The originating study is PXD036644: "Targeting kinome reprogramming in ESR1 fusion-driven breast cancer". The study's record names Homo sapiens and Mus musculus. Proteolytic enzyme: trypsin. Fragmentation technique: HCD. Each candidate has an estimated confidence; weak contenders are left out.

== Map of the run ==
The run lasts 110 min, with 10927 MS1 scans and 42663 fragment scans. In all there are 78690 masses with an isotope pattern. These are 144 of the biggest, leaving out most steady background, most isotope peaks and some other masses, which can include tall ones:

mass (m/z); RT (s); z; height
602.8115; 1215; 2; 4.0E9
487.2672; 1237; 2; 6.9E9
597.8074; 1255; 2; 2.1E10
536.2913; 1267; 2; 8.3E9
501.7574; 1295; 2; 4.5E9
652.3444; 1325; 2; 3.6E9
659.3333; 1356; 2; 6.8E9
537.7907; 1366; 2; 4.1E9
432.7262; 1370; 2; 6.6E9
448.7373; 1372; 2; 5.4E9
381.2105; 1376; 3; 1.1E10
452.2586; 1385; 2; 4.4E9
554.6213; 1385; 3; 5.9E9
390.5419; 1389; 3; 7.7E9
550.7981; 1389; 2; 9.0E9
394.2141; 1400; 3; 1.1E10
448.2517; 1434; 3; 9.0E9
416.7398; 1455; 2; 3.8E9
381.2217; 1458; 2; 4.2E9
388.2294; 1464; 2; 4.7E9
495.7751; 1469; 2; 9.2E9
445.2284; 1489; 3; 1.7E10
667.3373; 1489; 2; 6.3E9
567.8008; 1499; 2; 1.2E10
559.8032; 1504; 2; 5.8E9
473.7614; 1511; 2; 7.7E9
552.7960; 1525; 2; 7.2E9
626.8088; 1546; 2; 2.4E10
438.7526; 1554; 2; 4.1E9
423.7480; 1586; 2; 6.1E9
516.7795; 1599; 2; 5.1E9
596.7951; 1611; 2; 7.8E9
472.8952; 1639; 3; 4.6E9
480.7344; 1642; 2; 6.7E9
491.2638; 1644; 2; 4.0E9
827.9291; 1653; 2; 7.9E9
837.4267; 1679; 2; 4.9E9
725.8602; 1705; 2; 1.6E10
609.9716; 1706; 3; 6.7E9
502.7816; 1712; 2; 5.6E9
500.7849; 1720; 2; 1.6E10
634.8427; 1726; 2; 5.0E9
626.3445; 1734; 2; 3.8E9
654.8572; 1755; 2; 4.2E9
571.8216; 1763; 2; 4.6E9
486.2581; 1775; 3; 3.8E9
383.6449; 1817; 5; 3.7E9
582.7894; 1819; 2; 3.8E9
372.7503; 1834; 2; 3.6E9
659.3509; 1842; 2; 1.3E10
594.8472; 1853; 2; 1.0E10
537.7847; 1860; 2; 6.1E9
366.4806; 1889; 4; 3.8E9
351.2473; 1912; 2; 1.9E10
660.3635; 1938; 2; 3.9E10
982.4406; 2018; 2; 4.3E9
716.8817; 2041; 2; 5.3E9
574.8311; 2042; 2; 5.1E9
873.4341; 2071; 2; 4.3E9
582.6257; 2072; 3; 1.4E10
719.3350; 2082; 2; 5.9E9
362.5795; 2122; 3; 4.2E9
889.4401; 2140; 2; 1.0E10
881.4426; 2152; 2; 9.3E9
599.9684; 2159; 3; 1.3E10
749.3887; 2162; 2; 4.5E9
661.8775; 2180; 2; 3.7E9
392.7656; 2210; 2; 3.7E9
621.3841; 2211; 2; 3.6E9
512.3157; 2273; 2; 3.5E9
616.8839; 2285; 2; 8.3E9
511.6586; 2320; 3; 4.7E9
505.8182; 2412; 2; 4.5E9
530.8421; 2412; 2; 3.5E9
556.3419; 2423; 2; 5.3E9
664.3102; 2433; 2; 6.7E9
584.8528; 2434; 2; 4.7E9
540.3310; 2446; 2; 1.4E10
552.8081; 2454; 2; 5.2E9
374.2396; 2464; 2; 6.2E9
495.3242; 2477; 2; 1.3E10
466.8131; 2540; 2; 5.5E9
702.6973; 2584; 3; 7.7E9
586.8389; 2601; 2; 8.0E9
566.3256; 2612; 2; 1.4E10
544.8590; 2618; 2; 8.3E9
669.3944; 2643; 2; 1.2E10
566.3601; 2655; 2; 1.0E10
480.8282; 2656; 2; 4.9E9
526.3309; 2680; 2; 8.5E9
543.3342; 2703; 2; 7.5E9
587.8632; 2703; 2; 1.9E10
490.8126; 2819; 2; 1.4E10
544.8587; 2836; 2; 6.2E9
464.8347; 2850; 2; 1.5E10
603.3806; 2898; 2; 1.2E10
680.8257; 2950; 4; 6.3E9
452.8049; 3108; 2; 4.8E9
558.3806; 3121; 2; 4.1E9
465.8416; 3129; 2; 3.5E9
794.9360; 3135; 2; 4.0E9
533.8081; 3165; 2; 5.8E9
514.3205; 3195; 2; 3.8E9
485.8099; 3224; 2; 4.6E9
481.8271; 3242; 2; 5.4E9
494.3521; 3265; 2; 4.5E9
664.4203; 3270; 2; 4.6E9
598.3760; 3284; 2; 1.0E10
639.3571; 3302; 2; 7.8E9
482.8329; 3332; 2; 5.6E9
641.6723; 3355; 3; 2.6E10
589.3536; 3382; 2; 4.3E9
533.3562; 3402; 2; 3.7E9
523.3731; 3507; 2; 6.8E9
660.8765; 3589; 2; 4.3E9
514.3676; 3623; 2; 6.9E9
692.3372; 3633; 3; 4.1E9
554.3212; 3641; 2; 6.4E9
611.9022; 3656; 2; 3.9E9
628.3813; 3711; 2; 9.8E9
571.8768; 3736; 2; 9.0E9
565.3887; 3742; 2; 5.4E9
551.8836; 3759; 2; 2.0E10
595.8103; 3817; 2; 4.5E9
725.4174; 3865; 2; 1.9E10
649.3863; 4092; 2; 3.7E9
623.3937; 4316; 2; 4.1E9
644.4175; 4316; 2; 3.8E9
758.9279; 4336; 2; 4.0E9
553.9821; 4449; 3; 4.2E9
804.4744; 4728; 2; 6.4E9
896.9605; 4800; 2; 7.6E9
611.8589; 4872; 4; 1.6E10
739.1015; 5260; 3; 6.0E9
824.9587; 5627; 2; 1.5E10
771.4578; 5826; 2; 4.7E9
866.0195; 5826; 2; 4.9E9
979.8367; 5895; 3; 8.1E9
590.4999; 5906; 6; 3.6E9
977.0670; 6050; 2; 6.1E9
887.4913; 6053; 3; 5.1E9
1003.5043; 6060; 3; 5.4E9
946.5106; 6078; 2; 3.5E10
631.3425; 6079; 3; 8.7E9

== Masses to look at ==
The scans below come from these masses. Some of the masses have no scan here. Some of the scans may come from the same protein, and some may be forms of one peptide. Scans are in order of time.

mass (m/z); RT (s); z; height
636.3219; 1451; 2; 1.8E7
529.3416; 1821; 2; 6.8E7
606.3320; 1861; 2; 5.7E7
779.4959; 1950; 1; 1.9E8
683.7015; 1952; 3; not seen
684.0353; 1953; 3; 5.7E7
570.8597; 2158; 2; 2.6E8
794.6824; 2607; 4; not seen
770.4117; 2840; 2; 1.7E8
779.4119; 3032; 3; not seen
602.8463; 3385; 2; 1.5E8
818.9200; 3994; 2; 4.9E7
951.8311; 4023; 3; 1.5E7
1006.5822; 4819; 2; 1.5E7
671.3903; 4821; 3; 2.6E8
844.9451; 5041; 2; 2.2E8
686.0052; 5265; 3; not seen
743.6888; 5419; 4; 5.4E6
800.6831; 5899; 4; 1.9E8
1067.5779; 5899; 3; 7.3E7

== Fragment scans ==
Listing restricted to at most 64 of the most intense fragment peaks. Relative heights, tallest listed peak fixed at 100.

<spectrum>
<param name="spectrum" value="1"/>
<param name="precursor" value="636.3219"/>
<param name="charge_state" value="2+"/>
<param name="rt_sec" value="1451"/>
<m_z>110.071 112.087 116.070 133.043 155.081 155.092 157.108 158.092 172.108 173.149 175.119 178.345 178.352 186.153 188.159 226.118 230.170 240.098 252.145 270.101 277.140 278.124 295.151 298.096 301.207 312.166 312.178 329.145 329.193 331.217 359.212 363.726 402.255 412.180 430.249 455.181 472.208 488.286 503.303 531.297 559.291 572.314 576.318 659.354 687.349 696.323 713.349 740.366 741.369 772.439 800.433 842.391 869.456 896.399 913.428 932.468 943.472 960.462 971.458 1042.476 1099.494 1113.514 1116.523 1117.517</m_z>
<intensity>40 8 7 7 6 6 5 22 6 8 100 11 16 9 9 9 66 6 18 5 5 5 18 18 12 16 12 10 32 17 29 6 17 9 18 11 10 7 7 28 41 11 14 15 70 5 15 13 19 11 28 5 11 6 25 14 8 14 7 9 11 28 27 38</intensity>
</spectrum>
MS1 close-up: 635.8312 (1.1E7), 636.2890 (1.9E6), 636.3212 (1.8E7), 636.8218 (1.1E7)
Identified fragments:
175.119  y1 +R
312.178  y2 +H
472.208  y3 +C[Carbamidomethyl]
713.349  y5 +QL
842.391  y6 +E
913.428  y7 +A
359.212  b1 +[TMT6plex]-E
430.249  b2 +A
559.291  b3 +E
687.349  b4 +Q
800.433  b5 +L
960.462  b6 +C[Carbamidomethyl]
157.108  y1-H2O
158.092  y1-NH3
295.151  y2-NH3
455.181  y3-NH3
696.323  y5-NH3
896.399  y7-NH3
331.217  a1
402.255  a2
531.297  a3
659.354  a4
772.439  a5
932.468  a6
270.101  internal C[Carbamidomethyl]H-CO
298.096  internal C[Carbamidomethyl]H
329.145  internal AEQ
110.071  immonium H
112.087  immonium R-NH3
133.043  immonium C(cam)
230.170  cleaved tag
Call: [TMT6plex]-EAEQLC[Carbamidomethyl]HR (high, 99%)

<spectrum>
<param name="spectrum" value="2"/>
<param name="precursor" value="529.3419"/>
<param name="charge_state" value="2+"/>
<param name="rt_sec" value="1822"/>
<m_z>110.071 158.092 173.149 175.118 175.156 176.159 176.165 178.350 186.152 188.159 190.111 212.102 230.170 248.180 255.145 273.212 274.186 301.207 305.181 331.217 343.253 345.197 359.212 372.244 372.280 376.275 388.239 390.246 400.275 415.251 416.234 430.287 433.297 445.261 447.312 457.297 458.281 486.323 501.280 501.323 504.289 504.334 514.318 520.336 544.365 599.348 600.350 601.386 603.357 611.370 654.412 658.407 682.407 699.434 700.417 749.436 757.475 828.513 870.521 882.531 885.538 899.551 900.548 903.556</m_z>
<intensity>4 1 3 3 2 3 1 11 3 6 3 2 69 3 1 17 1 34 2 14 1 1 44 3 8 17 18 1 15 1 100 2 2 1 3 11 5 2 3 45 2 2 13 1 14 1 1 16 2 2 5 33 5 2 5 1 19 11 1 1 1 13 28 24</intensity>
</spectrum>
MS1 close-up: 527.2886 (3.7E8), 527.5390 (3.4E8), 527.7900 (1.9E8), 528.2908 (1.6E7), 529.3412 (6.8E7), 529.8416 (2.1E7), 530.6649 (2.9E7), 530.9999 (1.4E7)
Identified fragments:
376.275  y1 +K[TMT6plex]
447.312  y2 +A
544.365  y3 +P
601.386  y4 +G
658.407  y5 +G
757.475  y6 +V
301.207  b1 +[TMT6plex]-A
400.275  b2 +V
457.297  b3 +G
514.318  b4 +G
611.370  b5 +P
682.407  b6 +A
430.287  y2-NH3
273.212  a1
372.280  a2
486.323  a4
654.412  a6
520.336  precursor-H2O++
212.102  internal GGP
230.170  cleaved tag
Call: [TMT6plex]-AVGGPAK[TMT6plex] (high, 99%)

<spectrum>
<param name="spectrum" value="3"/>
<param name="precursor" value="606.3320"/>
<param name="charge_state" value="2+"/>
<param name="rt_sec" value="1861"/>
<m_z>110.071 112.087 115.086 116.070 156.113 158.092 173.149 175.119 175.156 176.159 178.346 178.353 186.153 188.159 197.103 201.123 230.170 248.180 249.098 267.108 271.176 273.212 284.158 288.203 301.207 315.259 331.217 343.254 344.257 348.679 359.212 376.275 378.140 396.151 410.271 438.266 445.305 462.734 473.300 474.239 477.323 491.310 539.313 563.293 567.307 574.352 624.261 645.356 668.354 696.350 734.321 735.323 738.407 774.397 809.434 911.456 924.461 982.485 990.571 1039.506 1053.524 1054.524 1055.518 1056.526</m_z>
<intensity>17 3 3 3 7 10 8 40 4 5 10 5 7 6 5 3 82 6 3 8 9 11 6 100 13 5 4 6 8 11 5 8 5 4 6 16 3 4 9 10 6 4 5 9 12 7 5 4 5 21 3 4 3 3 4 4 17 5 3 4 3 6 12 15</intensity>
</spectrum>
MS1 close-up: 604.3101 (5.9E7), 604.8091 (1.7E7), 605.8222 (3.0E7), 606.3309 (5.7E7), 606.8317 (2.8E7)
Identified fragments:
175.119  y1 +R
288.203  y2 +L
645.356  y5 +EID
774.397  y6 +E
911.456  y7 +H
301.207  b1 +[TMT6plex]-A
438.266  b2 +H
567.307  b3 +E
696.350  b4 +E
348.679  b4++
809.434  b5 +I
924.461  b6 +D
462.734  b6++
158.092  y1-NH3
271.176  y2-NH3
273.212  a1
410.271  a2
539.313  a3
668.354  a4
249.098  internal HE-H2O
267.108  internal HE
378.140  internal HEE-H2O
396.151  internal HEE
110.071  immonium H
112.087  immonium R-NH3
230.170  cleaved tag
Call: [TMT6plex]-AHEEIDLR (high, 99%)

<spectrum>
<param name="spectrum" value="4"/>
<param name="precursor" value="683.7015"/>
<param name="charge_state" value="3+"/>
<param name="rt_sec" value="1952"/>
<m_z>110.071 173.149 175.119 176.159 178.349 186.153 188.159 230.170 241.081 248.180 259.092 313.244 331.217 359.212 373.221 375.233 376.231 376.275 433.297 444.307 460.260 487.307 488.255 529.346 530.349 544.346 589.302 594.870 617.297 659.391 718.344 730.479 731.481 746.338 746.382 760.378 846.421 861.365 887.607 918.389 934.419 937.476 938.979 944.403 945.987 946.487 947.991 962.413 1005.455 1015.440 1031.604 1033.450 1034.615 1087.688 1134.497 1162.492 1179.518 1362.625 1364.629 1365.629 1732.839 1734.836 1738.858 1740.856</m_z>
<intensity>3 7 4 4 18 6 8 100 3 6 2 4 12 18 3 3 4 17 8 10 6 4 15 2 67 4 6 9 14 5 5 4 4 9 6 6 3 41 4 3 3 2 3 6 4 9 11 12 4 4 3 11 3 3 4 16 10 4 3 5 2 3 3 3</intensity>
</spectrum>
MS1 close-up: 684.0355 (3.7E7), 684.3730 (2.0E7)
Identified fragments:
376.275  y1 +K[TMT6plex]
433.297  y2 +G
530.349  y3 +P
887.607  y4 +K[TMT6plex]
444.307  y4++
1087.688  y6 +AE
544.346  y6++
594.870  y7++ +T
359.212  b1 +[TMT6plex]-E
488.255  b2 +E
617.297  b3 +E
746.338  b4 +E
861.365  b5 +D
962.413  b6 +T
1033.450  b7 +A
1162.492  b8 +E
760.378  b9++ +K[TMT6plex]
944.403  b6-H2O
1015.440  b7-H2O
331.217  a1
460.260  a2
589.302  a3
718.344  a4
934.419  a6
1005.455  a7
1134.497  a8
241.081  internal EE-H2O
259.092  internal EE
487.307  internal EK[TMT6plex]
659.391  internal TAEK[TMT6plex]
230.170  cleaved tag
Call: [TMT6plex]-EEEEDTAEK[TMT6plex]PGK[TMT6plex] (high, 99%)

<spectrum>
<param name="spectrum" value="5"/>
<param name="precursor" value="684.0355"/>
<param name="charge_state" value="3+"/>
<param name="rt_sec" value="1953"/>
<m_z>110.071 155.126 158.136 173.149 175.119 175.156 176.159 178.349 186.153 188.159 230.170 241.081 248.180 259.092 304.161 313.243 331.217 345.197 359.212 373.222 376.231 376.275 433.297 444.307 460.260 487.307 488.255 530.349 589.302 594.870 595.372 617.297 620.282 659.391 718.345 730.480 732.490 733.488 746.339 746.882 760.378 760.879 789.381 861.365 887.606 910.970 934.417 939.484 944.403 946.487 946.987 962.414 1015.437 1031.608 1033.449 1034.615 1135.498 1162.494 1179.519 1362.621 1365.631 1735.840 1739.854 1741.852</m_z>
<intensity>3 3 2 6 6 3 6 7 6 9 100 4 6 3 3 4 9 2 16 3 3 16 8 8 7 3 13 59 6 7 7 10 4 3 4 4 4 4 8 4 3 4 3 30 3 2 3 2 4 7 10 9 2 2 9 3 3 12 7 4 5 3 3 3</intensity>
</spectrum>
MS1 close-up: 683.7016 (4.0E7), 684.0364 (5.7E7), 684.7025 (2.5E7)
Identified fragments:
376.275  y1 +K[TMT6plex]
433.297  y2 +G
530.349  y3 +P
887.606  y4 +K[TMT6plex]
444.307  y4++
594.870  y7++ +TAE
359.212  b1 +[TMT6plex]-E
488.255  b2 +E
617.297  b3 +E
746.339  b4 +E
861.365  b5 +D
962.414  b6 +T
1033.449  b7 +A
1162.494  b8 +E
760.378  b9++ +K[TMT6plex]
944.403  b6-H2O
1015.437  b7-H2O
331.217  a1
460.260  a2
589.302  a3
718.345  a4
934.417  a6
241.081  internal EE-H2O
259.092  internal EE
487.307  internal EK[TMT6plex]
659.391  internal TAEK[TMT6plex]
230.170  cleaved tag
595.372  y7++ 13C
760.879  b9++ 13C
Call: [TMT6plex]-EEEEDTAEK[TMT6plex]PGK[TMT6plex] selected as M+1 (high, 99%)

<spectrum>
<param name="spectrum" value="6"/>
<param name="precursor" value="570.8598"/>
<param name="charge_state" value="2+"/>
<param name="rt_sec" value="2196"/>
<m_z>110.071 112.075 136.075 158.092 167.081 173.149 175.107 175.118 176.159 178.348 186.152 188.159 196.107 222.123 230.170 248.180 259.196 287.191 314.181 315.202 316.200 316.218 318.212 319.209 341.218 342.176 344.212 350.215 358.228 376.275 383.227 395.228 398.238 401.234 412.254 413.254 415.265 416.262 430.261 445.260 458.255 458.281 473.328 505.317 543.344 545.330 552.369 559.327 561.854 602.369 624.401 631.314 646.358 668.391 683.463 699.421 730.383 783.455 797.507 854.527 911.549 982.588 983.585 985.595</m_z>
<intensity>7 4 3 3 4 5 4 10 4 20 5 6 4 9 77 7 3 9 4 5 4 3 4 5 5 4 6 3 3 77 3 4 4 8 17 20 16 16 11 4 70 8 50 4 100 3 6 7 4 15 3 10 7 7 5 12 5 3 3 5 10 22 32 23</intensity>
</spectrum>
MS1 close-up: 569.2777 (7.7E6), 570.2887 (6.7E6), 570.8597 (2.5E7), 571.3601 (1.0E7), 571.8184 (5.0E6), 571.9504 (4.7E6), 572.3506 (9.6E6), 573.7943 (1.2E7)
Identified fragments:
376.275  y1 +K[TMT6plex]
473.328  y2 +P
683.463  y4 +LP
797.507  y6 +GG
854.527  y7 +G
287.191  b1 +[TMT6plex]-G
344.212  b2 +G
401.234  b3 +G
458.255  b4 +G
668.391  b6 +LP
552.369  y3-H2O
383.227  b3-H2O
259.196  a1
316.218  a2
430.261  a4
561.854  precursor-H2O++
230.170  cleaved tag
Call: [TMT6plex]-GGGGLPPK[TMT6plex] (high, 99%)

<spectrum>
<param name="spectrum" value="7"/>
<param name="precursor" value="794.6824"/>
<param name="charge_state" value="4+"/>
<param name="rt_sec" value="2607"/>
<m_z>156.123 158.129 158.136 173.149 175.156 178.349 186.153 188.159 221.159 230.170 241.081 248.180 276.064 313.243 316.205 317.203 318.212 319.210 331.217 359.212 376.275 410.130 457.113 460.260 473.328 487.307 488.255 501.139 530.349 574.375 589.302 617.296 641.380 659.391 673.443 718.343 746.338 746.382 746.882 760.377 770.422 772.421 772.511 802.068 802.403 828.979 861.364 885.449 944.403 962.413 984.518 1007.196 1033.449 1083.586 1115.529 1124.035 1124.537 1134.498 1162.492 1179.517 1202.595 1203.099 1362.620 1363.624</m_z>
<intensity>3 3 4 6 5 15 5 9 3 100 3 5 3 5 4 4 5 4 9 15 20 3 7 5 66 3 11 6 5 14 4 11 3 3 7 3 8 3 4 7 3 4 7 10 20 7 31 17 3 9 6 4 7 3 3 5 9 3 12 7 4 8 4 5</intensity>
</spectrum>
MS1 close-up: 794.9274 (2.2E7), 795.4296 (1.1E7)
Against scan 4, this peptide measures about 1126.62 Da heavier. Recurring here: that scan's b3, b4, b5, b6, b7, b8, b9++ and y1.
Identified fragments:
376.275  y1 +K[TMT6plex]
473.328  y2 +P
574.375  y3 +T
673.443  y4 +V
772.511  y5 +V
828.979  y11++
359.212  b1 +[TMT6plex]-E
488.255  b2 +E
617.296  b3 +E
746.338  b4 +E
861.364  b5 +D
962.413  b6 +T
1033.449  b7 +A
1162.492  b8 +E
760.377  b9++ +K[TMT6plex]
1202.595  b15++
802.068  b15+++
944.403  b6-H2O
331.217  a1
460.260  a2
589.302  a3
718.343  a4
1134.498  a8
487.307  internal EK[TMT6plex]
641.380  internal EK[TMT6plex]PG
659.391  internal TAEK[TMT6plex]
770.422  internal PGK[TMT6plex]EE
885.449  internal PGK[TMT6plex]EED
230.170  cleaved tag
802.403  b15+++ 13C
1203.099  b15++ 13C
Call: [TMT6plex]-EEEEDTAEK[TMT6plex]PGK[TMT6plex]EEDVVTPK[TMT6plex] (high, 99%)

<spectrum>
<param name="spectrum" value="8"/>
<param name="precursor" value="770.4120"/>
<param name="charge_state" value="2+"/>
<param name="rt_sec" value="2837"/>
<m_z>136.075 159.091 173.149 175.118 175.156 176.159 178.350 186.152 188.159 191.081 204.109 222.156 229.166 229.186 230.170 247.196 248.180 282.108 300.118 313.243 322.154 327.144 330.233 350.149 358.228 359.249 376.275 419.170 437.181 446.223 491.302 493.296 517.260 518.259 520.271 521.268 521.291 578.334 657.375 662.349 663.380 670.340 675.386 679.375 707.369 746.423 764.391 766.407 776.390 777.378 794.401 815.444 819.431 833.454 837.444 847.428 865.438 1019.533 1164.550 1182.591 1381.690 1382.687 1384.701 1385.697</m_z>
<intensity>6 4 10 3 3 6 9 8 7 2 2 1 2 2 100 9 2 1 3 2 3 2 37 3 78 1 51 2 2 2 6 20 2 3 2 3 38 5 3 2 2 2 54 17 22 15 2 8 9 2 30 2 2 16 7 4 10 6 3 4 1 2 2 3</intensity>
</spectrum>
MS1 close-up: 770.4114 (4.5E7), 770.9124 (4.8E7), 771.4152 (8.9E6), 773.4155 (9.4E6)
Identified fragments:
376.275  y1 +K[TMT6plex]
491.302  y2 +D
578.334  y3 +S
675.386  y4 +P
746.423  y5 +A
833.454  y6 +S
1019.533  y7 +W
1182.591  y8 +Y
358.228  b1 +[TMT6plex]-Q
521.291  b2 +Y
707.369  b3 +W
794.401  b4 +S
865.438  b5 +A
1164.550  b8 +PSD
359.249  y1-NH3
657.375  y4-H2O
815.444  y6-H2O
776.390  b4-H2O
777.378  b4-NH3
847.428  b5-H2O
330.233  a1
493.296  a2
679.375  a3
766.407  a4
837.444  a5
282.108  internal PSD-H2O
300.118  internal PSD
322.154  internal YW-CO
350.149  internal YW
419.170  internal YWS-H2O
437.181  internal YWS
136.075  immonium Y
159.091  immonium W
230.170  cleaved tag
Call: [TMT6plex]-QYWSAPSDK[TMT6plex] (high, 99%)

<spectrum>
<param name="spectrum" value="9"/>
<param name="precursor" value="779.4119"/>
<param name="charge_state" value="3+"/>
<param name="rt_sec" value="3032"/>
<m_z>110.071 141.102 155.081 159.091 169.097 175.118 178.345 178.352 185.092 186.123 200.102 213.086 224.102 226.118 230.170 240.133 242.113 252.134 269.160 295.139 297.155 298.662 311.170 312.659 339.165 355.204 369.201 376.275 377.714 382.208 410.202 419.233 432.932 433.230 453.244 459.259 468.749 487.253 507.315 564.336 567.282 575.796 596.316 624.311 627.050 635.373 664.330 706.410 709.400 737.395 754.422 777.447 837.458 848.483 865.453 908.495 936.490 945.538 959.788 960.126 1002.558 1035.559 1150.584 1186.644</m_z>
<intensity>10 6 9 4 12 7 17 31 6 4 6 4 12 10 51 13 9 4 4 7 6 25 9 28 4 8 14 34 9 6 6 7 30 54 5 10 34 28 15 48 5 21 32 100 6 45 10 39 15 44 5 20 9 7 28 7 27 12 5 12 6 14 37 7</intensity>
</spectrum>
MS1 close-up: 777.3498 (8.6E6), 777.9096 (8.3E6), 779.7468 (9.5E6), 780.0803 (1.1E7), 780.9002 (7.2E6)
Identified fragments:
376.275  y1 +K[TMT6plex]
507.315  y2 +M
564.336  y3 +G
635.373  y4 +A
706.410  y5 +A
777.447  y6 +A
848.483  y7 +A
945.538  y8 +P
1002.558  y9 +G
1186.644  y11 +PS
487.253  b2 +[TMT6plex]-PC[Carbamidomethyl]
624.311  b3 +H
312.659  b3++
737.395  b4 +I
369.201  b4++
865.453  b5 +Q
433.230  b5++
936.490  b6 +A
468.749  b6++
1035.559  b7 +V
1150.584  b8 +D
575.796  b8++
567.282  b8-NH3++
459.259  a2
596.316  a3
709.400  a4
837.458  a5
908.495  a6
141.102  internal PA-CO
155.081  internal GP
169.097  internal PA
185.092  internal PS
200.102  internal QA
213.086  internal DP
224.102  internal PSG-H2O
226.118  internal GPA
240.133  internal PAA
242.113  internal PSG
297.155  internal GPAA
311.170  internal PAAA
339.165  internal PSGP
382.208  internal PAAAA
410.202  internal PSGPA
110.071  immonium H
230.170  cleaved tag
Call: [TMT6plex]-PC[Carbamidomethyl]HIQAVDPSGPAAAAGMK[TMT6plex] (high, 99%)

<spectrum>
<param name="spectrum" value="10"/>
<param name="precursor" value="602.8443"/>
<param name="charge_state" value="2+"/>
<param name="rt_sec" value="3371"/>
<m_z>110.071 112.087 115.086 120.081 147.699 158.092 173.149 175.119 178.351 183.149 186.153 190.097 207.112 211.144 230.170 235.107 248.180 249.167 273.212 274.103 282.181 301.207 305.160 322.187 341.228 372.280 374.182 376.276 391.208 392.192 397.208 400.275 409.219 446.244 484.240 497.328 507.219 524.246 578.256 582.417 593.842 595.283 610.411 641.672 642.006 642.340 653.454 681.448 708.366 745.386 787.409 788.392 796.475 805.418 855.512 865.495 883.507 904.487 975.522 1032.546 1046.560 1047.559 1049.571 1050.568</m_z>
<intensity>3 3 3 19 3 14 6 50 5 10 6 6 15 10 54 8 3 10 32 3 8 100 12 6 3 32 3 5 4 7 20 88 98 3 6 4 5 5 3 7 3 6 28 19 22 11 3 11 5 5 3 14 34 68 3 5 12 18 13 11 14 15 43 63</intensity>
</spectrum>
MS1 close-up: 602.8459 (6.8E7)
Identified fragments:
175.119  y1 +R
322.187  y2 +F
409.219  y3 +S
524.246  y4 +D
595.283  y5 +A
708.366  y6 +L
805.418  y7 +P
904.487  y8 +V
301.207  b1 +[TMT6plex]-A
400.275  b2 +V
497.328  b3 +P
610.411  b4 +L
681.448  b5 +A
796.475  b6 +D
883.507  b7 +S
158.092  y1-NH3
305.160  y2-NH3
391.208  y3-H2O
392.192  y3-NH3
507.219  y4-NH3
578.256  y5-NH3
787.409  y7-H2O
788.392  y7-NH3
865.495  b7-H2O
273.212  a1
372.280  a2
582.417  a4
653.454  a5
855.512  a7
593.842  precursor-H2O++
183.149  internal PL-CO
207.112  internal SF-CO
211.144  internal PL
235.107  internal SF
274.103  internal ADS
282.181  internal PLA
397.208  internal PLAD
484.240  internal PLADS
112.087  immonium R-NH3
120.081  immonium F
230.170  cleaved tag
Call: [TMT6plex]-AVPLADSFR (high, 99%)

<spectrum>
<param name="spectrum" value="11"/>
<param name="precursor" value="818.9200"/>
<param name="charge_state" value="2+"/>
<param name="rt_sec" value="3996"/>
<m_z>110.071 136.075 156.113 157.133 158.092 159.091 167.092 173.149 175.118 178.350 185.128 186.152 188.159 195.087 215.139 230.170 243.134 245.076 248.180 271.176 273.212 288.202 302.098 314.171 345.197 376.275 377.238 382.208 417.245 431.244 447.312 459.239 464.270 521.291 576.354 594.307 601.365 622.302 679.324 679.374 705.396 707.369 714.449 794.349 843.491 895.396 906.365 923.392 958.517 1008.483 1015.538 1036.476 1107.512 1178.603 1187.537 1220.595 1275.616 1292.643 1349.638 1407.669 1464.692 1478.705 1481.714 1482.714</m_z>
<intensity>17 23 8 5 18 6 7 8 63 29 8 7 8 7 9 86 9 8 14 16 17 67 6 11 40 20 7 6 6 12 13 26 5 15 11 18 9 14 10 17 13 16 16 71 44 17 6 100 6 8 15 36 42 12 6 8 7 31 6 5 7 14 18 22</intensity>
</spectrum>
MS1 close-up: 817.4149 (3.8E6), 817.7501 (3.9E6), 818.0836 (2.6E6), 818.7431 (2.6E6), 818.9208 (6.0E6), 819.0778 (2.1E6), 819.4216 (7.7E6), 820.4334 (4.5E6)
Identified fragments:
175.118  y1 +R
288.202  y2 +L
417.245  y3 +E
601.365  y5 +AI
714.449  y6 +I
843.491  y7 +E
958.517  y8 +D
1015.538  y9 +G
1178.603  y10 +Y
1292.643  y11 +N
345.197  b1 +[TMT6plex]-D
459.239  b2 +N
622.302  b3 +Y
679.324  b4 +G
794.349  b5 +D
923.392  b6 +E
1036.476  b7 +I
1107.512  b8 +A
1220.595  b9 +I
1349.638  b10 +E
158.092  y1-NH3
271.176  y2-NH3
1275.616  y11-NH3
906.365  b6-NH3
431.244  a2
594.307  a3
895.396  a6
1008.483  a7
157.133  internal IA-CO
185.128  internal IA
215.139  internal EI-CO
243.134  internal EI
245.076  internal DE
302.098  internal GDE
314.171  internal EIA
136.075  immonium Y
230.170  cleaved tag
Call: [TMT6plex]-DNYGDEIAIELR (high, 99%)

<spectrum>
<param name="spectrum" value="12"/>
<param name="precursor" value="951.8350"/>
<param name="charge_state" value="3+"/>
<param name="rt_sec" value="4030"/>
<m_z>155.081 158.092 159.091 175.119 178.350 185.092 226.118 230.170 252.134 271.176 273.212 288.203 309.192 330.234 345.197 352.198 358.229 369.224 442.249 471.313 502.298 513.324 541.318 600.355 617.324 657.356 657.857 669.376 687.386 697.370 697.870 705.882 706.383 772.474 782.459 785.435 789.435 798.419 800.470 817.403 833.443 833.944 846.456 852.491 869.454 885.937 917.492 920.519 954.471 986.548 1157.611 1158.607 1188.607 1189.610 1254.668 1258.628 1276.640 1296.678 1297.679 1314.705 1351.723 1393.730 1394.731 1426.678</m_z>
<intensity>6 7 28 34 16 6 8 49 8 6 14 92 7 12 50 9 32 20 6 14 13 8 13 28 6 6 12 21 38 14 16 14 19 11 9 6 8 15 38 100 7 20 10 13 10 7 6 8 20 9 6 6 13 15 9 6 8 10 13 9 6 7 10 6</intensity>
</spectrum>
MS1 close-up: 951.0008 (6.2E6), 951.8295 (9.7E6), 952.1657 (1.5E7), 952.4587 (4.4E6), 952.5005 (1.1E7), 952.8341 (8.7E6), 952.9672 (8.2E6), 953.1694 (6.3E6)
Identified fragments:
175.119  y1 +R
369.224  y3 +PP
657.356  y13++
705.882  y14++ +P
833.443  y17++ +SPA
358.229  b1 +[TMT6plex]-Q
471.313  b2 +L
600.355  b3 +E
687.386  b4 +S
800.470  b5 +L
986.548  b6 +W
1188.607  b8 +SD
158.092  y1-NH3
352.198  y3-NH3
789.435  y7-NH3
846.456  y8-NH3
917.492  y9-NH3
1296.678  y13-NH3
1393.730  y14-NH3
697.370  y14-NH3++
669.376  b4-H2O
782.459  b5-H2O
330.234  a1
772.474  a5
226.118  internal AGP
252.134  internal PPG
159.091  immonium W
230.170  cleaved tag
697.870  y14-NH3++ 13C
706.383  y14++ 13C
1189.610  b8 13C
1297.679  y13-NH3 13C
1394.731  y14-NH3 13C
Call: [TMT6plex]-QLESLWSDSPAPPGPQAGPPSRPPR (fairly high, 90%)

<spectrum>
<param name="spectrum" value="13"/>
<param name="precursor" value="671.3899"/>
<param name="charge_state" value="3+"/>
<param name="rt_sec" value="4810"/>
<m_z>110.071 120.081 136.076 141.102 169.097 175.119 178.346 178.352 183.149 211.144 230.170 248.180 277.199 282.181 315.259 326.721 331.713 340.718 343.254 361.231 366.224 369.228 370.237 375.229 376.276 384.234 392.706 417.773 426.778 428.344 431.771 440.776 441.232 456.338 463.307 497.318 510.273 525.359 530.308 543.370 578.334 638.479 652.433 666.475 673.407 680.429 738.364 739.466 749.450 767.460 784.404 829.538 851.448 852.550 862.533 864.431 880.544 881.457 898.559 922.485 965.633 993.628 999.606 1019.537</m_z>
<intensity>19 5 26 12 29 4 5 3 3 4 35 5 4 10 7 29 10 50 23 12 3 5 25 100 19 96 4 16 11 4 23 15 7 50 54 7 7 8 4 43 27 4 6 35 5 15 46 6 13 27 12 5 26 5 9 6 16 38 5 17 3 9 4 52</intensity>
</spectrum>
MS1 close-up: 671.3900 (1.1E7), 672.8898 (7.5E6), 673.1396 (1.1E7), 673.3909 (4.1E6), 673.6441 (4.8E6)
Identified fragments:
376.276  y1 +K[TMT6plex]
463.307  y2 +S
578.334  y3 +D
738.364  y4 +C[Carbamidomethyl]
851.448  y5 +L
922.485  y6 +A
1019.537  y7 +P
510.273  y7++
343.254  b1 +[TMT6plex]-L
456.338  b2 +L
543.370  b3 +S
680.429  b4 +H
340.718  b4++
767.460  b5 +S
384.234  b5++
880.544  b6 +L
440.776  b6++
993.628  b7 +L
497.318  b7++
525.359  b3-H2O
331.713  b4-H2O++
749.450  b5-H2O
375.229  b5-H2O++
862.533  b6-H2O
431.771  b6-H2O++
315.259  a1
428.344  a2
652.433  a4
739.466  a5
852.550  a6
965.633  a7
141.102  internal PA-CO
169.097  internal PA
183.149  internal LP-CO
211.144  internal LP
282.181  internal LPA
110.071  immonium H
230.170  cleaved tag
Call: [TMT6plex]-LLSHSLLPALC[Carbamidomethyl]DSK[TMT6plex] (high, 99%)

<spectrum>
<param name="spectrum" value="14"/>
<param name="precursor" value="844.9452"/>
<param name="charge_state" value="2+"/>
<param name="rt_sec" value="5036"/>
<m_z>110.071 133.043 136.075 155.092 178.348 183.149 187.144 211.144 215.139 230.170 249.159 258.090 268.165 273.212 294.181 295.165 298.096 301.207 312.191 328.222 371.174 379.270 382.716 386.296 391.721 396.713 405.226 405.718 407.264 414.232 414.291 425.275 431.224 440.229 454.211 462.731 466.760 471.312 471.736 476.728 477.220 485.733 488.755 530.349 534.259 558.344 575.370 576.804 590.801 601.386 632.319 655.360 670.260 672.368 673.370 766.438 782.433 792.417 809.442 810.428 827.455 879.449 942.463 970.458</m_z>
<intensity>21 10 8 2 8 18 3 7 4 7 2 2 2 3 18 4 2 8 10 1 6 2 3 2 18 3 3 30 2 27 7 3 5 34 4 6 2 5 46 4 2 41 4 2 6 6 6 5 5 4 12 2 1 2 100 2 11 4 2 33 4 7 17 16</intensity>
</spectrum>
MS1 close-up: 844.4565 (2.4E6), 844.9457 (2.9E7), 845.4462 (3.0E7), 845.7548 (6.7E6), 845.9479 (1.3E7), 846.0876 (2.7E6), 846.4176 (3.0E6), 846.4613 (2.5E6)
Identified fragments:
295.165  y2 +YL
301.207  b1 +[TMT6plex]-A
414.291  b2 +L
471.312  b3 +G
558.344  b4 +S
673.370  b5 +D
810.428  b6 +H
405.718  b6++
970.458  b7 +C[Carbamidomethyl]
485.733  b7++
534.259  b8++ +P
590.801  b9++ +I
655.360  b5-H2O
792.417  b6-H2O
396.713  b6-H2O++
476.728  b7-H2O++
632.319  b10-H2O++
273.212  a1
386.296  a2
530.349  a4
782.433  a6
942.463  a7
183.149  internal PI-CO
187.144  internal IT-CO
211.144  internal PI
215.139  internal IT
258.090  internal C[Carbamidomethyl]P
294.181  internal PIT-H2O
298.096  internal HC[Carbamidomethyl]
312.191  internal PIT
328.222  internal ITL
371.174  internal C[Carbamidomethyl]PI
425.275  internal PITL
110.071  immonium H
133.043  immonium C(cam)
136.075  immonium Y
230.170  cleaved tag
Call: [TMT6plex]-ALGSDHC[Carbamidomethyl]PITLYL (high, 99%)

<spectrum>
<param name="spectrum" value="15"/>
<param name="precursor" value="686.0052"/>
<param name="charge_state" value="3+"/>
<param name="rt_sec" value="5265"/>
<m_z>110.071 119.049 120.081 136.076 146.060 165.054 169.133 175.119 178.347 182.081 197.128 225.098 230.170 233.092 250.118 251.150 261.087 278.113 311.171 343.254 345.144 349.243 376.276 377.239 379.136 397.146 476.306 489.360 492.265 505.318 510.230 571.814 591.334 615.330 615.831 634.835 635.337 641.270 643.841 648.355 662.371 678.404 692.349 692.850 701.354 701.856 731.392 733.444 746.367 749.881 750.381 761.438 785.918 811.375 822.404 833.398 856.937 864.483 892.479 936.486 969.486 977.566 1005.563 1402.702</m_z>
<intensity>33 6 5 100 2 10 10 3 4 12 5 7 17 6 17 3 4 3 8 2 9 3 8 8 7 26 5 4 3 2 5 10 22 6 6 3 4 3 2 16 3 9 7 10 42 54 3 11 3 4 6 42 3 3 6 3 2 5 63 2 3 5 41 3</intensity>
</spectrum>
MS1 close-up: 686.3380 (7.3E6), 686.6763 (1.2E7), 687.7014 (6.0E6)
Identified fragments:
182.081  y1 +Y
345.144  y2 +Y
377.239  b1 +[TMT6plex]-F
476.306  b2 +V
591.334  b3 +D
648.355  b4 +G
761.438  b5 +L
892.479  b6 +M
1005.563  b7 +I
571.814  b8++ +H
615.330  b9++ +S
643.841  b10++ +G
701.354  b11++ +D
749.881  b12++ +P
634.835  b10-H2O++
692.349  b11-H2O++
349.243  a1
733.444  a5
864.483  a6
977.566  a7
169.133  internal PV-CO
197.128  internal PV
225.098  internal HS
250.118  internal NY-CO
251.150  internal IH
278.113  internal NY
311.171  internal PVN
397.146  internal HSGD
110.071  immonium H
120.081  immonium F
136.076  immonium Y
230.170  cleaved tag
615.831  b9++ 13C
635.337  b10-H2O++ 13C
692.850  b11-H2O++ 13C
701.856  b11++ 13C
750.381  b12++ 13C
Call: [TMT6plex]-FVDGLMIHSGDPVNYY (high, 99%)

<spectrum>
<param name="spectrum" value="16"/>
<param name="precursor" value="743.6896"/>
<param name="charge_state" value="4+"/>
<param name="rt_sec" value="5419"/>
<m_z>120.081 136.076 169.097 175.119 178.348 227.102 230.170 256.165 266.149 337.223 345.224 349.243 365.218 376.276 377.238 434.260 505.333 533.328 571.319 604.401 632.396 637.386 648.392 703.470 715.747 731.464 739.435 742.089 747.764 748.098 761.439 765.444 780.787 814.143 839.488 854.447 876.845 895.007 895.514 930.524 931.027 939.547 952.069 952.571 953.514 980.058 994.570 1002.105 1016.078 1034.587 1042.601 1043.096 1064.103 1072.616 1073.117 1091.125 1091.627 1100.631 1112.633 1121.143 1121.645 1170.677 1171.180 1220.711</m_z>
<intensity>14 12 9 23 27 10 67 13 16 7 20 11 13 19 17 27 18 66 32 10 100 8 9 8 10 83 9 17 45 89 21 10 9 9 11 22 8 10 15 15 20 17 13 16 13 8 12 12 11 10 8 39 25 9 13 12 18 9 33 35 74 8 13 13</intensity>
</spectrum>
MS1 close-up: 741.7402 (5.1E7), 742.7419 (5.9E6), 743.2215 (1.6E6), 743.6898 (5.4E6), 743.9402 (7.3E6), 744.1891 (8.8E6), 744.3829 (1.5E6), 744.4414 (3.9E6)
Identified fragments:
175.119  y1 +R
345.224  y3 +LG
571.319  y5 +PE
648.392  y12++
761.439  y14++ +PE
839.488  y15++ +R
1072.616  y21++
1121.143  y22++ +P
747.764  y22+++
1170.677  y23++ +V
780.787  y23+++
377.238  b1 +[TMT6plex]-F
434.260  b2 +G
533.328  b3 +V
632.396  b4 +V
731.464  b5 +V
952.069  b17++
854.447  y8-NH3
953.514  y9-NH3
895.007  y17-NH3++
930.524  y18-NH3++
980.058  y19-NH3++
1064.103  y21-NH3++
1112.633  y22-NH3++
349.243  a1
505.333  a3
604.401  a4
703.470  a5
739.435  precursor-NH3++++
169.097  internal PA
227.102  internal PE
256.165  internal GVV
266.149  internal PPA
365.218  internal VPPA
120.081  immonium F
230.170  cleaved tag
748.098  y22+++ 13C
895.514  y17-NH3++ 13C
931.027  y18-NH3++ 13C
952.571  b17++ 13C
1073.117  y21++ 13C
1121.645  y22++ 13C
1171.180  y23++ 13C
Call: [TMT6plex]-FGVVVPPAVAGARPELLVVGSRPELGR (high, 99%)

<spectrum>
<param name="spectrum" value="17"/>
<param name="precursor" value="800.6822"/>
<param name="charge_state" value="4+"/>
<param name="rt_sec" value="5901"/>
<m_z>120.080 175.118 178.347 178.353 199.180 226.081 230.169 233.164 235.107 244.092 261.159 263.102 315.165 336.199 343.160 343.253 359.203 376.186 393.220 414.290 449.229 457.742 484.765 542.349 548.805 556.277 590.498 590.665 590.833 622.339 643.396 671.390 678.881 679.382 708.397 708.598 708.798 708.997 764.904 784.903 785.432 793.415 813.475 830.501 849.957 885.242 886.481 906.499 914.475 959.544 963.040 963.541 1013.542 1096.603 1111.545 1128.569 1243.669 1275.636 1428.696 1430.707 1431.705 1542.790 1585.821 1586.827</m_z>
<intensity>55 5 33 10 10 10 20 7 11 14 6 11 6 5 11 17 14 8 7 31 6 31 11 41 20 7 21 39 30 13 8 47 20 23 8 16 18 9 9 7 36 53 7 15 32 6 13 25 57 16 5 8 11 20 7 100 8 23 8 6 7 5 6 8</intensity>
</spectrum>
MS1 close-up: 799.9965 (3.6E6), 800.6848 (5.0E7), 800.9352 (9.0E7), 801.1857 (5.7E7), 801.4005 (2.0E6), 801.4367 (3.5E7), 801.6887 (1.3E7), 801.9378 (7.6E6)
Identified fragments:
175.118  y1 +R
359.203  y3 +PS
830.501  y5 +NK[TMT6plex]
959.544  y6 +E
1096.603  y7 +H
548.805  y7++
1243.669  y8 +F
622.339  y8++
678.881  y9++ +L
764.904  y11++ +GD
1585.821  y12 +G
793.415  y12++
849.957  y13++ +L
906.499  y14++ +L
963.040  y15++ +I
343.253  b1 +[TMT6plex]-L
414.290  b2 +A
542.349  b3 +Q
671.390  b4 +E
785.432  b5 +N
914.475  b6 +E
1013.542  b7 +V
1128.569  b8 +D
1275.636  b9 +F
813.475  y5-NH3
784.903  y12-NH3++
1111.545  b8-NH3
643.396  a4
886.481  a6
226.081  internal EN-H2O
233.164  internal FI-CO
235.107  internal DF-CO
244.092  internal EN
261.159  internal FI
263.102  internal DF
343.160  internal NEV
376.186  internal DFI
120.080  immonium F
230.169  cleaved tag
679.382  y9++ 13C
963.541  y15++ 13C
1586.827  y12 13C
Call: [TMT6plex]-LAQENEVDFILLGGDLFHENK[TMT6plex]PSR (high, 99%)

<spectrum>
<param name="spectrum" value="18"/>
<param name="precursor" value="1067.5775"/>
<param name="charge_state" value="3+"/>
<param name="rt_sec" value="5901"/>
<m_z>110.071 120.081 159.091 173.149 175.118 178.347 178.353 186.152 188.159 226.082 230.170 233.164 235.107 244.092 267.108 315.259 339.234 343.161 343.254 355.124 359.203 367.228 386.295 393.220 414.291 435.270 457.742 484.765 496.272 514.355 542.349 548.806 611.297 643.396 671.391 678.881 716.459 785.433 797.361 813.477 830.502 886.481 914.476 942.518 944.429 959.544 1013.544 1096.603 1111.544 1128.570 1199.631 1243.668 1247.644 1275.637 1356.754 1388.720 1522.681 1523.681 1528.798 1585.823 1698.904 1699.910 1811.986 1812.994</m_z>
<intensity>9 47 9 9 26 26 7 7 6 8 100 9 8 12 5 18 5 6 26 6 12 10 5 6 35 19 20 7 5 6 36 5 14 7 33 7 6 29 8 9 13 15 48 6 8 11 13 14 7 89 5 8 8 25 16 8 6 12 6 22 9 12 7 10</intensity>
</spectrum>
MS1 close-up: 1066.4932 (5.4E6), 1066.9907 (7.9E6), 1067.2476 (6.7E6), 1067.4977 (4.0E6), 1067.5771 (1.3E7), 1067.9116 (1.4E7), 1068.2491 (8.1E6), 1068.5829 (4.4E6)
Identified fragments:
175.118  y1 +R
359.203  y3 +PS
716.459  y4 +K[TMT6plex]
830.502  y5 +N
959.544  y6 +E
1096.603  y7 +H
548.806  y7++
1243.668  y8 +F
1356.754  y9 +L
678.881  y9++
1528.798  y11 +GD
1585.823  y12 +G
1698.904  y13 +L
1811.986  y14 +L
343.254  b1 +[TMT6plex]-L
414.291  b2 +A
542.349  b3 +Q
671.391  b4 +E
785.433  b5 +N
914.476  b6 +E
1013.544  b7 +V
1128.570  b8 +D
1275.637  b9 +F
1388.720  b10 +I
813.477  y5-NH3
942.518  y6-NH3
1199.631  y19-NH3++
1111.544  b8-NH3
315.259  a1
386.295  a2
514.355  a3
643.396  a4
886.481  a6
1247.644  a9
226.082  internal EN-H2O
244.092  internal EN
267.108  internal HE
343.161  internal NEV
110.071  immonium H
120.081  immonium F
230.170  cleaved tag
1699.910  y13 13C
1812.994  y14 13C
Call: [TMT6plex]-LAQENEVDFILLGGDLFHENK[TMT6plex]PSR selected as M+1 (high, 99%)

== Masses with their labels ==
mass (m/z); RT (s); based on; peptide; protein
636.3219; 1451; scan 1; [TMT6plex]-EAEQLC[Carbamidomethyl]HR; DEPTOR
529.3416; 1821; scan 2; [TMT6plex]-AVGGPAK[TMT6plex]; MDC1
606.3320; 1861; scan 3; [TMT6plex]-AHEEIDLR; APEX1
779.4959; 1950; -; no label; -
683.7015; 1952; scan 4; [TMT6plex]-EEEEDTAEK[TMT6plex]PGK[TMT6plex]; MDC1
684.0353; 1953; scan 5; [TMT6plex]-EEEEDTAEK[TMT6plex]PGK[TMT6plex] selected as M+1; MDC1
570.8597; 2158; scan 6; [TMT6plex]-GGGGLPPK[TMT6plex]; DDX17
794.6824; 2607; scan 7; [TMT6plex]-EEEEDTAEK[TMT6plex]PGK[TMT6plex]EEDVVTPK[TMT6plex]; MDC1
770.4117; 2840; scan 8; [TMT6plex]-QYWSAPSDK[TMT6plex]; APEX1
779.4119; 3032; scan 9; [TMT6plex]-PC[Carbamidomethyl]HIQAVDPSGPAAAAGMK[TMT6plex]; DEPTOR
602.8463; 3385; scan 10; [TMT6plex]-AVPLADSFR; APEX1
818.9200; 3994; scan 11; [TMT6plex]-DNYGDEIAIELR; UPF1
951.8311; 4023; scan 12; [TMT6plex]-QLESLWSDSPAPPGPQAGPPSRPPR; PPP1R13L
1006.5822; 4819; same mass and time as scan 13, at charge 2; [TMT6plex]-LLSHSLLPALC[Carbamidomethyl]DSK[TMT6plex]; APEX1
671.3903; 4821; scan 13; [TMT6plex]-LLSHSLLPALC[Carbamidomethyl]DSK[TMT6plex]; APEX1
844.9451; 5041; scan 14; [TMT6plex]-ALGSDHC[Carbamidomethyl]PITLYL; APEX1
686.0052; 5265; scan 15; [TMT6plex]-FVDGLMIHSGDPVNYY; RPS3
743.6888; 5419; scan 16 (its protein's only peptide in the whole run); [TMT6plex]-FGVVVPPAVAGARPELLVVGSRPELGR; EPM2A (rests on one peptide)
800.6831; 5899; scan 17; [TMT6plex]-LAQENEVDFILLGGDLFHENK[TMT6plex]PSR; MRE11
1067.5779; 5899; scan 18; [TMT6plex]-LAQENEVDFILLGGDLFHENK[TMT6plex]PSR selected as M+1; MRE11

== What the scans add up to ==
- Scans 1 and 9: 2 peptides of DEP domain-containing mTOR-interacting protein (DEPTOR, Q8TB45). These scans cover residues 185-192 and 349-367 of its 409 residues.
- Scans 2, 4, 5 and 7: 3 peptides of Mediator of DNA damage checkpoint protein 1 (MDC1, Q14676). These scans cover residues 555-561 and 1841-1860 of its 2089 residues.
- Scans 3, 8, 10, 13 and 14: 5 peptides of DNA repair nuclease/redox regulator APEX1 (APEX1, P27695). These scans cover residues 117-125, 214-221, 246-254, 286-299 and 304-316 of its 318 residues.